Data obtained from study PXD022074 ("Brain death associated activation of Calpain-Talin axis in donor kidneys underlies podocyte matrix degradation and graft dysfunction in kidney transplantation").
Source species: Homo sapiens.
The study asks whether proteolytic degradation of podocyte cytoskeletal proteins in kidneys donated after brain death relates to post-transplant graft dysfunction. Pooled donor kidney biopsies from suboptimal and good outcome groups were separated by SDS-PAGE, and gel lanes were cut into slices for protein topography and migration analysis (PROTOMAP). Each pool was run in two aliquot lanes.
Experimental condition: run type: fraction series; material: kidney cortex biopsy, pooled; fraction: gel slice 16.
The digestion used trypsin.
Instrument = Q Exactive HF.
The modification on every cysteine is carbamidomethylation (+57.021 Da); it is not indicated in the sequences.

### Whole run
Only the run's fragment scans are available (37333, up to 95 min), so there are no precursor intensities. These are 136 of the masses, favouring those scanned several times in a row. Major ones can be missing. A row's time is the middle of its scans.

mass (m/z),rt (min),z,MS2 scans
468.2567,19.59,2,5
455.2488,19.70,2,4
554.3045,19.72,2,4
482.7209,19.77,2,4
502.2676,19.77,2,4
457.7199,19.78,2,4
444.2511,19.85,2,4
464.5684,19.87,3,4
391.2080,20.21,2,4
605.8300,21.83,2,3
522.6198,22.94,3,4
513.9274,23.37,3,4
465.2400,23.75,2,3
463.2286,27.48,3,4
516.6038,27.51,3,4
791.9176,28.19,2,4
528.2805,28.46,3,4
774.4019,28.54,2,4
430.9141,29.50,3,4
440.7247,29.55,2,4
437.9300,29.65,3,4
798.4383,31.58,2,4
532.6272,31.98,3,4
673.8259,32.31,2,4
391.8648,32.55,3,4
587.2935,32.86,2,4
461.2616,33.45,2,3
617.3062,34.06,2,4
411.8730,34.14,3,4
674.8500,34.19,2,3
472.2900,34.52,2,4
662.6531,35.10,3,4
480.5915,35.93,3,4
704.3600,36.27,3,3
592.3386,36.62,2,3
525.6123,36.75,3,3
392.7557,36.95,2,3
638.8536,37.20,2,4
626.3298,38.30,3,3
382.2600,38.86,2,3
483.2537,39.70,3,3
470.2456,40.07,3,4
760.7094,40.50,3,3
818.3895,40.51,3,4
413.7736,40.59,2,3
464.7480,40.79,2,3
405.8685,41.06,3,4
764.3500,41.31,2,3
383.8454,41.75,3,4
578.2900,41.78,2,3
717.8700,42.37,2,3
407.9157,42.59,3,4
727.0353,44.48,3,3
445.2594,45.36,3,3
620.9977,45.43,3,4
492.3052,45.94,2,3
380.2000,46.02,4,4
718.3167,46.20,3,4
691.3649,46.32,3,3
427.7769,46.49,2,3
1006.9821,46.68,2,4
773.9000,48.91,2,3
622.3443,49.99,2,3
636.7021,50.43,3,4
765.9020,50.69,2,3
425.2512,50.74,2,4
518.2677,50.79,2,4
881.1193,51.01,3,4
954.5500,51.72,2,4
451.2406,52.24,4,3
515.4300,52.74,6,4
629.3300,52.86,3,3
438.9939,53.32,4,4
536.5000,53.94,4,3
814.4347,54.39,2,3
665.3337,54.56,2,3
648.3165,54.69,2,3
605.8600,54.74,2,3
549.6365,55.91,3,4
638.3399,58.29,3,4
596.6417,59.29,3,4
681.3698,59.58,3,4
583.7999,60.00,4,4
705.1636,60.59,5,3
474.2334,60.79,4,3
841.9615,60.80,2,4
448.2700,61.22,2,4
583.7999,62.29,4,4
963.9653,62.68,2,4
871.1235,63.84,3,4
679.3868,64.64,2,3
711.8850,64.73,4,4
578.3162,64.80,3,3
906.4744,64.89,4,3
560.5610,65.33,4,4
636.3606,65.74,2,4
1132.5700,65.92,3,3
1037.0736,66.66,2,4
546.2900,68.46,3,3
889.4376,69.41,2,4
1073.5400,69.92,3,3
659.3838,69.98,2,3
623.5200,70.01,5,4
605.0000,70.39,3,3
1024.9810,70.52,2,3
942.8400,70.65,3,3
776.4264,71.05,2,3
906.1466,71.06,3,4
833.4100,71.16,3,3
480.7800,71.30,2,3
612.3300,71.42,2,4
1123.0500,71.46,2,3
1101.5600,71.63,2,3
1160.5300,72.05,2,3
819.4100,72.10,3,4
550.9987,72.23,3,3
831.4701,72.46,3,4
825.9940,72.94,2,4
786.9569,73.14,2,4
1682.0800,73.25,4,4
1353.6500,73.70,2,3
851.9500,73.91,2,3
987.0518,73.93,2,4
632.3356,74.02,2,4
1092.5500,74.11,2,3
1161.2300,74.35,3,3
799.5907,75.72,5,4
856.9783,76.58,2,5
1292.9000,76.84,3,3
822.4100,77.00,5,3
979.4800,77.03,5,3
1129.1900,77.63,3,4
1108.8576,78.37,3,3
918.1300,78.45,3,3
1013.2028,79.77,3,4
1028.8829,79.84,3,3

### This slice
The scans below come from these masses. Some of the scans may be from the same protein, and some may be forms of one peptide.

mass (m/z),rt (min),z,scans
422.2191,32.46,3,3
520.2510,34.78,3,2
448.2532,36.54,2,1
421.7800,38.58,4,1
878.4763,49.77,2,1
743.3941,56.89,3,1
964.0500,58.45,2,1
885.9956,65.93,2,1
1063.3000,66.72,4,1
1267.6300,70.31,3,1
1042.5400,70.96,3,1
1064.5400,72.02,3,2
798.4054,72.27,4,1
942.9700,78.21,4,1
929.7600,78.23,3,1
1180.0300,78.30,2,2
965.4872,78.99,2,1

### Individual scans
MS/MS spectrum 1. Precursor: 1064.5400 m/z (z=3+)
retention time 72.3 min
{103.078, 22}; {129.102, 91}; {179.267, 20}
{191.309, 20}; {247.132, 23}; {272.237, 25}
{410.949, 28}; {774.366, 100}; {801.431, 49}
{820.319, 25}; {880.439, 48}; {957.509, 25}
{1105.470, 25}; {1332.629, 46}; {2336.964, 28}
Assignment: KVESFEEVAREGADVIVNCTGVWAGALQR picked at isotope +1
Probability: 0.60
Source protein: D-amino-acid oxidase (DAO, P14920), if the peptide is right
Identified fragments:
801.431 y7
957.509 y9 +GV
1332.629 y12 +NCT
774.366 b14++
880.439 b16++ +VI

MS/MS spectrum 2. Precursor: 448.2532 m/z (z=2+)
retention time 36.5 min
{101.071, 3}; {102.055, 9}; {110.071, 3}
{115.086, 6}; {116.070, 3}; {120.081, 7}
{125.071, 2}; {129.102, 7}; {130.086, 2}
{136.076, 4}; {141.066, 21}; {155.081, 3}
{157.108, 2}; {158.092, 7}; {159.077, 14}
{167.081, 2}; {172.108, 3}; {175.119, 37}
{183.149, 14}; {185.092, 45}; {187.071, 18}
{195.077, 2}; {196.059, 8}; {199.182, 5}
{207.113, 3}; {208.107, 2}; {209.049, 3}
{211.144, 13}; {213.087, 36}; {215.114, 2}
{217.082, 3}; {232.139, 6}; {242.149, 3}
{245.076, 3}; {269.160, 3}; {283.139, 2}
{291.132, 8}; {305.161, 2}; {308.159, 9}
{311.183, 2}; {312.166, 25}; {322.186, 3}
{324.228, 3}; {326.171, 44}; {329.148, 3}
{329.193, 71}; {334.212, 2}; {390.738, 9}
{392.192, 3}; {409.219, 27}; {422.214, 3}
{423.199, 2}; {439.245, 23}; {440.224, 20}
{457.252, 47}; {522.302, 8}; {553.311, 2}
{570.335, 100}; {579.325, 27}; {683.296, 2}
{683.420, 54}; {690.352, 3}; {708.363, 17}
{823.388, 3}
Assignment: DPLLQPGR
Probability: 0.99
Source protein: D-amino-acid oxidase (DAO, P14920)
Identified fragments:
175.119 y1 +R
232.139 y2 +G
329.193 y3 +P
457.252 y4 +Q
570.335 y5 +L
683.420 y6 +L
390.738 y7++ +P
213.087 b2 +DP
326.171 b3 +L
157.108 y1-H2O
158.092 y1-NH3
215.114 y2-NH3
311.183 y3-H2O
312.166 y3-NH3
440.224 y4-NH3
553.311 y5-NH3
195.077 b2-H2O
308.159 b3-H2O
185.092 a2
439.245 precursor-H2O++
155.081 int(PG)
183.149 int(PL-CO)
211.144 int(PL)
242.149 int(LQ)
283.139 int(QPG)
324.228 int(PLL)
101.071 Q immonium

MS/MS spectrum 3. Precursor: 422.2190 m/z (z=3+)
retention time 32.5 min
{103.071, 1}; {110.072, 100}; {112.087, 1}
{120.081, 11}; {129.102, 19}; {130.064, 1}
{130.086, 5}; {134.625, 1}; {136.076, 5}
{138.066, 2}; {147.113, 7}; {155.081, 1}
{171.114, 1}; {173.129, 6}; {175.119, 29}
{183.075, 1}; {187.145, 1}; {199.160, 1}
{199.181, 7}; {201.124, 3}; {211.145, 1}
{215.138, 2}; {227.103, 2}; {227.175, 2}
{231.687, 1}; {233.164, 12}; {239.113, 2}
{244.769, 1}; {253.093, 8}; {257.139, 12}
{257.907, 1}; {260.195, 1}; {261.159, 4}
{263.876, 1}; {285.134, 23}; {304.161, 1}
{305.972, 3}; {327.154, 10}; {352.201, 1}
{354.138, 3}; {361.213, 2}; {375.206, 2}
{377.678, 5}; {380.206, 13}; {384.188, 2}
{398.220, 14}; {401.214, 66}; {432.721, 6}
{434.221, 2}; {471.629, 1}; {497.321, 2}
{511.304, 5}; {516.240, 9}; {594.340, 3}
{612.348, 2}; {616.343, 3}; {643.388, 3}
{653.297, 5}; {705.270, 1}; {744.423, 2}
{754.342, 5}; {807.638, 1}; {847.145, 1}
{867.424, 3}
Assignment: HFILTHDPER
Probability: 0.99
Source protein: D-amino-acid oxidase (DAO, P14920)
Identified fragments:
175.119 y1 +R
304.161 y2 +E
401.214 y3 +P
516.240 y4 +D
653.297 y5 +H
327.154 y5++
754.342 y6 +T
377.678 y6++
867.424 y7 +L
434.221 y7++
285.134 b2 +HF
398.220 b3 +I
511.304 b4 +L
612.348 b5 +T
375.206 b6++ +H
432.721 b7++ +D
384.188 y3-NH3
380.206 b3-H2O
594.340 b5-H2O
257.139 a2
187.145 int(LT-CO)
199.181 int(IL-CO)
215.138 int(LT)
227.103 int(PE)
227.175 int(IL)
233.164 int(FI-CO)
239.113 int(TH)
253.093 int(HD)
261.159 int(FI)
354.138 int(THD)
110.072 H immonium
112.087 R-NH3 immonium
120.081 F immonium

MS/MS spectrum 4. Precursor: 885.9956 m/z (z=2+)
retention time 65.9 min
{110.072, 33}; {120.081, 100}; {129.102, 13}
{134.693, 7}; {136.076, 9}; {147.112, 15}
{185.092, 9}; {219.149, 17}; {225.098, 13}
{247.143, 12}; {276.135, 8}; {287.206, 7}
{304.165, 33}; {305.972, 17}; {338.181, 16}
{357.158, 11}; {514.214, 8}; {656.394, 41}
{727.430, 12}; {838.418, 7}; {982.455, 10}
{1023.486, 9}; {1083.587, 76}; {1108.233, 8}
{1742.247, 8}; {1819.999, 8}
Assignment: FVGLGTLPMQAPELAVK
Probability: 0.90
Source protein: 2-amino-3-carboxymuconate-6-semialdehyde decarboxylase (ACMSD, Q8TDX5)
Identified fragments:
147.112 y1 +K
656.394 y6
727.430 y7 +A
1083.587 y10 +PMQ
247.143 b2 +FV
304.165 b3 +G
129.102 y1-H2O
219.149 a2
357.158 int(PMQ)
120.081 F immonium

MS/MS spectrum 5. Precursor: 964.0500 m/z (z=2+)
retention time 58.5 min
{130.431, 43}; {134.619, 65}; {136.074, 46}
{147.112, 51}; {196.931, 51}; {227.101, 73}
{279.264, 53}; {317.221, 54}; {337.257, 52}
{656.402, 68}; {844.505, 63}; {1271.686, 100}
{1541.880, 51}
Assignment: RFVGLGTLPMQAPELAVK
Probability: 0.60
Source protein: 2-amino-3-carboxymuconate-6-semialdehyde decarboxylase (ACMSD, Q8TDX5), if the peptide is right
Identified fragments:
147.112 y1 +K
317.221 y3 +AV
656.402 y6 +PEL
844.505 b8
1271.686 b12
227.101 int(PE)

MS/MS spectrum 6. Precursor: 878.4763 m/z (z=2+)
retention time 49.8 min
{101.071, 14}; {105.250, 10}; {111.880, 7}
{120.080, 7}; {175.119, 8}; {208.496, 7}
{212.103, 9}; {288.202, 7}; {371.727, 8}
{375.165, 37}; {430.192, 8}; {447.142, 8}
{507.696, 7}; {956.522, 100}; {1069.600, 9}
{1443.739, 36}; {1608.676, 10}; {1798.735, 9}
Assignment: IAQPNYIPTQQDVLR
Probability: 0.90
Source protein: Guanine nucleotide-binding protein G(i) subunit alpha-1 (GNAI1, P63096)
Identified fragments:
175.119 y1 +R
288.202 y2 +L
956.522 y8
1069.600 y9 +I
1443.739 y12 +PNY
212.103 int(PN)
375.165 int(PNY)
101.071 Q immonium

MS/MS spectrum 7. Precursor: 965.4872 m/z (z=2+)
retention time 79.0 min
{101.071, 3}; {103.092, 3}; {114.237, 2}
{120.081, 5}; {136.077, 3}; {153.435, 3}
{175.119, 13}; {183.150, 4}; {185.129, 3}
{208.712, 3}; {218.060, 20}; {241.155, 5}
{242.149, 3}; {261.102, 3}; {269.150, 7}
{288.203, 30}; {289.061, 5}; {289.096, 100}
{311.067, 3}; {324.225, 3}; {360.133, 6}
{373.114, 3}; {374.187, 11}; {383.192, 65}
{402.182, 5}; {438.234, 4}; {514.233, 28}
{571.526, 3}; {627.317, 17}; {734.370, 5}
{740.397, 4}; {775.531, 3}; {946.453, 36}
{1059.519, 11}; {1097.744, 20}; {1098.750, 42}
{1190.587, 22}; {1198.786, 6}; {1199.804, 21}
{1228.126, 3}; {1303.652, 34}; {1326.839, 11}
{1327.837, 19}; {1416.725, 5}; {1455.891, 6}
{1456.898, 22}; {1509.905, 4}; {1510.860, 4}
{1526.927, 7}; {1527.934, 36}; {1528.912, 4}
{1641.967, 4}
Assignment: [Delta:H(2)C(2)]-ELNMIIMLPDETTDLR
Probability: 0.90
Source protein: Serpin B6 (SERPINB6, P35237)
Identified fragments:
175.119 y1 +R
288.203 y2 +L
734.370 y6
946.453 y8 +PD
1059.519 y9 +L
1190.587 y10 +M
1303.652 y11 +I
1416.725 y12 +I
269.150 b2 +[Delta:H(2)C(2)]-EL
383.192 b3 +N
514.233 b4 +M
627.317 b5 +I
740.397 b6 +I
241.155 a2

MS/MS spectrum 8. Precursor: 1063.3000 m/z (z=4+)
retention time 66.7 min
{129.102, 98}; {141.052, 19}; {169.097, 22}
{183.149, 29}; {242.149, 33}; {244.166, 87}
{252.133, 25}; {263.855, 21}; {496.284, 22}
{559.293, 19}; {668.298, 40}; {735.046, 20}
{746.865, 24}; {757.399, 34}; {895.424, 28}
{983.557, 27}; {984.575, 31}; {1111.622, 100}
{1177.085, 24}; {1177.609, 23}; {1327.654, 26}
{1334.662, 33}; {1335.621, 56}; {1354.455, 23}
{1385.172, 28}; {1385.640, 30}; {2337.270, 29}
Assignment: unidentified

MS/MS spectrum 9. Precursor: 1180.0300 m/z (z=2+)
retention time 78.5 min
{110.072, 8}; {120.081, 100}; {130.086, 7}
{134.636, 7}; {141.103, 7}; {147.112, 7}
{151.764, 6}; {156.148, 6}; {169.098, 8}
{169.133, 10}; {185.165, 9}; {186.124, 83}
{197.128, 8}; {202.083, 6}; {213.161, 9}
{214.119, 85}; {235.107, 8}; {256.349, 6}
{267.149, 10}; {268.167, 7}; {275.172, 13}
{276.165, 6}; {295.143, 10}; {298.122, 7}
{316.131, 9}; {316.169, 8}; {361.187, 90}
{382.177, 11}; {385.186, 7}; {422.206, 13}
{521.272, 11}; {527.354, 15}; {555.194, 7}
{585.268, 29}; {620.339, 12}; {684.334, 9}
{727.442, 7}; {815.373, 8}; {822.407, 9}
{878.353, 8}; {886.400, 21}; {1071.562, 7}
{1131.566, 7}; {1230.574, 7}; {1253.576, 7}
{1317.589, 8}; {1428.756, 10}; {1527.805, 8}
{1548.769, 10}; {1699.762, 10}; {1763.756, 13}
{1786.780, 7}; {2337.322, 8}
Assignment: NVFFSPMSMSCALAMVYM[Oxidation]GAK picked at isotope +1
Probability: 0.99
Source protein: Serpin B6 (SERPINB6, P35237)
Identified fragments:
147.112 y1 +K
275.172 y3 +GA
422.206 y4 +M[Oxidation]
585.268 y5 +Y
684.334 y6 +V
815.373 y7 +M
886.400 y8 +A
1230.574 y11 +CAL
1317.589 y12 +S
1763.756 y16
214.119 b2 +NV
361.187 b3 +F
130.086 y1-NH3
521.272 y5-CH4SO
620.339 y6-CH4SO
1699.762 y16-CH4SO
186.124 a2
235.107 int(FS)
267.149 int(FF-CO)
295.143 int(FF)
298.122 int(SPM-H2O)
316.131 int(SPM)
316.169 int(LAM)
382.177 int(FFS)
120.081 F immonium

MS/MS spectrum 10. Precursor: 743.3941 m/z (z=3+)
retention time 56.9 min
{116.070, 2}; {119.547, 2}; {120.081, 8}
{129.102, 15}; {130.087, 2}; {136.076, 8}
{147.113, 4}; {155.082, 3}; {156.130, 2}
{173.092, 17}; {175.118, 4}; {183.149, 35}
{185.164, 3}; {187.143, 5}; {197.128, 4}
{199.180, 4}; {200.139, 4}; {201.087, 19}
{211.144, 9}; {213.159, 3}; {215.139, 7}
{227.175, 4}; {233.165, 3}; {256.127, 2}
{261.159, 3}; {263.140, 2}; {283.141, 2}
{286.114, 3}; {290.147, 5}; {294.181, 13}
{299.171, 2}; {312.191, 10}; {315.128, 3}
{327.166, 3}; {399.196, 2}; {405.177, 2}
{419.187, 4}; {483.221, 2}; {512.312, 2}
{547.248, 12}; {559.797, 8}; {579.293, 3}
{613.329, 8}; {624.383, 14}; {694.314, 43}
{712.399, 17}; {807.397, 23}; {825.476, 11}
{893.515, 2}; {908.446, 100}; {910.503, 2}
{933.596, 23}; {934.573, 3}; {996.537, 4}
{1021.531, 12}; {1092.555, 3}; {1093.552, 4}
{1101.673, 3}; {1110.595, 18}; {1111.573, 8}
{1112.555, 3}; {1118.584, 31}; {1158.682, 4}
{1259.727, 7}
Assignment: no peptide assigned

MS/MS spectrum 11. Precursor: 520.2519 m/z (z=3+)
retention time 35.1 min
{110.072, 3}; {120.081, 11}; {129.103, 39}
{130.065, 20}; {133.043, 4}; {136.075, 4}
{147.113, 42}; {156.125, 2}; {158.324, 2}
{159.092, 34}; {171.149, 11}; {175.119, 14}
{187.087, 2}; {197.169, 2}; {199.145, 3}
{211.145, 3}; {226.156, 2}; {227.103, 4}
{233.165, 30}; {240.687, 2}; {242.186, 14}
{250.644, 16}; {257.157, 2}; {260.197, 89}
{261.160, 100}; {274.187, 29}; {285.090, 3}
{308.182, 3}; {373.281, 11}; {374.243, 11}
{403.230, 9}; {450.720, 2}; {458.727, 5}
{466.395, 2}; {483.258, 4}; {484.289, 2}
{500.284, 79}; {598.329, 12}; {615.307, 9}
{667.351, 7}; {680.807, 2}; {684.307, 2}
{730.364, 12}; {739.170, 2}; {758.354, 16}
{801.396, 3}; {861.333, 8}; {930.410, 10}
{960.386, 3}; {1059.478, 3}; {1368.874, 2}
Assignment: VVRENCWDPEVR
Probability: 0.99
Source protein: 2-amino-3-carboxymuconate-6-semialdehyde decarboxylase (ACMSD, Q8TDX5)
Identified fragments:
175.119 y1 +R
274.187 y2 +V
403.230 y3 +E
500.284 y4 +P
250.644 y4++
615.307 y5 +D
801.396 y6 +W
680.807 y10++
199.145 b2 +VV
484.289 b4 +RE
598.329 b5 +N
758.354 b6 +C
1059.478 b8 +WD
257.157 y2-NH3
483.258 y4-NH3
684.307 b11-NH3++
171.149 a2
730.364 a6
133.043 C(cam) immonium
159.092 W immonium

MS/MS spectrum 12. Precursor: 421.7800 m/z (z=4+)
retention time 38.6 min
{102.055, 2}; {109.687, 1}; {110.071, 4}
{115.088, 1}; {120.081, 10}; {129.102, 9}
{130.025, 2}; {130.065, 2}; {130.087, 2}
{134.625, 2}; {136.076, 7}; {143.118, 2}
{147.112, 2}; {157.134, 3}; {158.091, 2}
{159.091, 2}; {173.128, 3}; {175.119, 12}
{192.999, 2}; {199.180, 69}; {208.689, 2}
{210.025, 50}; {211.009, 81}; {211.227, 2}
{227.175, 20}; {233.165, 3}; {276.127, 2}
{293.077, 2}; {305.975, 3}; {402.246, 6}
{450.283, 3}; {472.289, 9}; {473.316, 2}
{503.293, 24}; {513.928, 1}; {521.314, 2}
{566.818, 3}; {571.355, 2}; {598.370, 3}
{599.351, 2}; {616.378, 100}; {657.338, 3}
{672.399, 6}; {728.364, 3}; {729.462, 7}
Assignment: unknown

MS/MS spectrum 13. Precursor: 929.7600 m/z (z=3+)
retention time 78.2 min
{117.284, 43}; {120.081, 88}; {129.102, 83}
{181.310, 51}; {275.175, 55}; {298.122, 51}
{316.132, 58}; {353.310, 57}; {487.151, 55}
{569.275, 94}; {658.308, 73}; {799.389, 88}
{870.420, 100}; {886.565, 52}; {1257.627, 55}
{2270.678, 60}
Assignment: DNSKNVFFSPMSMSCALAMVYMGAK picked at isotope +1
Probability: 0.60
Source protein: Serpin B6 (SERPINB6, P35237), if the peptide is right
Identified fragments:
275.175 y3 +GAK
569.275 y5 +YM
799.389 y7 +MV
870.420 y8 +A
658.308 b6
129.102 y1-H2O
298.122 int(SPM-H2O)
316.132 int(SPM)
120.081 F immonium

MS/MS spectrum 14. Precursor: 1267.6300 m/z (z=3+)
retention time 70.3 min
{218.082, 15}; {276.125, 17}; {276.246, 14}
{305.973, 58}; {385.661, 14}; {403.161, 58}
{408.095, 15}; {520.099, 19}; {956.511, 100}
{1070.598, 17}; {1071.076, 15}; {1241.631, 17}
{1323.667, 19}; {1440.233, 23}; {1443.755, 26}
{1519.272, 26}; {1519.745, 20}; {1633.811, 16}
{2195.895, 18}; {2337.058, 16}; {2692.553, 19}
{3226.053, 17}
Assignment: EYQLNDSAAYYLNDLDRIAQPNYIPTQQDVLR picked at isotope +1
Probability: 0.60
Source protein: Guanine nucleotide-binding protein G(i) subunit alpha-1 (GNAI1, P63096), if the peptide is right
Identified fragments:
956.511 y8
1443.755 y12
1440.233 y24++
1519.272 y26++ +SA
1633.811 y28++ +ND
403.161 b3-H2O

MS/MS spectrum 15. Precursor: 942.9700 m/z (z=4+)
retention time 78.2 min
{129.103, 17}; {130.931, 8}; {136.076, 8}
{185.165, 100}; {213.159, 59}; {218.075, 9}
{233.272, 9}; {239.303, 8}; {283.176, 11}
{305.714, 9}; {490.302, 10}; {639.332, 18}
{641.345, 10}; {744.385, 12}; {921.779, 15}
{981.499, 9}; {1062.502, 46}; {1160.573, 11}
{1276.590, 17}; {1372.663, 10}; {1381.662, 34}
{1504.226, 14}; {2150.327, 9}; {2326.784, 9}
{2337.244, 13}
Assignment: VILGTDYPFPLGELEPGKLIESMEEFDEETKNK picked at isotope +1
Probability: 0.60
Source protein: 2-amino-3-carboxymuconate-6-semialdehyde decarboxylase (ACMSD, Q8TDX5), if the peptide is right
Identified fragments:
490.302 y4
1062.502 y18++
1276.590 y22++
1381.662 y24++ +PL
213.159 b2 +VI
1372.663 y24-H2O++
744.385 b7-H2O
185.165 a2
283.176 int(PGK)
639.332 int(PLGELE)
136.076 Y immonium

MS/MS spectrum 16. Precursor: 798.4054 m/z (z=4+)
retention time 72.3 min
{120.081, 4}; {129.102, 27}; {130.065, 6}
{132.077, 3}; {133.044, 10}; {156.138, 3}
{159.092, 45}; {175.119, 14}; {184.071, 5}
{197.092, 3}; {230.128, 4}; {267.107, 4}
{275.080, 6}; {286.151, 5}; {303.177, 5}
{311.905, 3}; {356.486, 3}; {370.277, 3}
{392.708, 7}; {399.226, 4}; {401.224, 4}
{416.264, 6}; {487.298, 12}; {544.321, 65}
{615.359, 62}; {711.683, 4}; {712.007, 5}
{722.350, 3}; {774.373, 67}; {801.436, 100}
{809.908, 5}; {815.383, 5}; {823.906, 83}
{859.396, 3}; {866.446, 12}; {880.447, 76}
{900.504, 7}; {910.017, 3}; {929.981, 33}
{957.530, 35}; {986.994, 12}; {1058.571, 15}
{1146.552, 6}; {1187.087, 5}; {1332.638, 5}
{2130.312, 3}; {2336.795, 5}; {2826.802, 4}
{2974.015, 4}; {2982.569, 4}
Assignment: KVESFEEVAREGADVIVNCTGVWAGALQR
Probability: 0.99
Source protein: D-amino-acid oxidase (DAO, P14920)
Identified fragments:
175.119 y1 +R
303.177 y2 +Q
416.264 y3 +L
487.298 y4 +A
544.321 y5 +G
615.359 y6 +A
801.436 y7 +W
401.224 y7++
900.504 y8 +V
957.530 y9 +G
1058.571 y10 +T
1332.638 y12 +NC
774.373 b14++
823.906 b15++ +V
880.447 b16++ +I
929.981 b17++ +V
986.994 b18++ +N
711.683 b19+++ +C
286.151 y2-NH3
392.708 y7-NH3++
815.383 b15-NH3++
1187.087 b22-NH3++
275.080 int(NC)
399.226 int(ADVI)
120.081 F immonium
133.044 C(cam) immonium
159.092 W immonium

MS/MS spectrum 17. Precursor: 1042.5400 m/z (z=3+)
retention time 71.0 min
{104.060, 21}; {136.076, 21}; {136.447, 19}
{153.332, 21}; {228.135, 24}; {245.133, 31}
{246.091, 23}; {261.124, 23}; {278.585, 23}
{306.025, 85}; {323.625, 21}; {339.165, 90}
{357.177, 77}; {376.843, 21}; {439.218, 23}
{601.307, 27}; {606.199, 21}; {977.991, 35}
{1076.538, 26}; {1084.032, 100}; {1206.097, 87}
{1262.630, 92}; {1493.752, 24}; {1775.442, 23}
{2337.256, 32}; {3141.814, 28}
Assignment: ELNMIIMLPDETTDLRTVEKELTYEK picked at isotope +1
Probability: 0.60
Source protein: Serpin B6 (SERPINB6, P35237), if the peptide is right
Identified fragments:
439.218 y3 +YEK
977.991 y16++
1084.032 y18++ +PD
1206.097 y20++ +ML
1262.630 y21++ +I
357.177 b3 +ELN
601.307 b5 +MI
339.165 b3-H2O
246.091 int(NM)
136.076 Y immonium

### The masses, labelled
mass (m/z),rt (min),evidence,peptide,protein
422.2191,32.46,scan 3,HFILTHDPER,DAO
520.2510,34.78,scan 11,VVRENCWDPEVR,ACMSD
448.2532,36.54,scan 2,DPLLQPGR,DAO
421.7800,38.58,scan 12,unlabelled,-
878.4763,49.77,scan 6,IAQPNYIPTQQDVLR,GNAI1
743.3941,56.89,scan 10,unlabelled,-
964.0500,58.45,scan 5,RFVGLGTLPMQAPELAVK (uncertain),"ACMSD, if the peptide is right"
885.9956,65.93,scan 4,FVGLGTLPMQAPELAVK,ACMSD
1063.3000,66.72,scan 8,unlabelled,-
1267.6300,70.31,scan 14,EYQLNDSAAYYLNDLDRIAQPNYIPTQQDVLR picked at isotope +1 (uncertain),"GNAI1, if the peptide is right"
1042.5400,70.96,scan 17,ELNMIIMLPDETTDLRTVEKELTYEK picked at isotope +1 (uncertain),"SERPINB6, if the peptide is right"
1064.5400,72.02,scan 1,KVESFEEVAREGADVIVNCTGVWAGALQR picked at isotope +1 (uncertain),"DAO, if the peptide is right"
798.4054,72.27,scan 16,KVESFEEVAREGADVIVNCTGVWAGALQR,DAO
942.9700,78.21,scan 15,VILGTDYPFPLGELEPGKLIESMEEFDEETKNK picked at isotope +1 (uncertain),"ACMSD, if the peptide is right"
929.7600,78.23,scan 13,DNSKNVFFSPMSMSCALAMVYMGAK picked at isotope +1 (uncertain),"SERPINB6, if the peptide is right"
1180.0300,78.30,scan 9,NVFFSPMSMSCALAMVYM[Oxidation]GAK picked at isotope +1,SERPINB6
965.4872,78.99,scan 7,[Delta:H(2)C(2)]-ELNMIIMLPDETTDLR,SERPINB6

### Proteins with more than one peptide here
- Scans 2, 3 and 16: 3 peptides of D-amino-acid oxidase (DAO, P14920). These scans cover residues 163-199 and 212-221 of its 347 residues. Scan 1 may belong here too.
- Scans 4 and 11: 2 peptides of 2-amino-3-carboxymuconate-6-semialdehyde decarboxylase (ACMSD, Q8TDX5). These scans cover residues 48-59 and 111-127 of its 336 residues. Scans 5 and 15 may belong here too.
- Scans 7 and 9: 2 peptides of Serpin B6 (SERPINB6, P35237). These scans cover residues 26-46 and 227-242 of its 376 residues. Scans 13 and 17 may belong here too.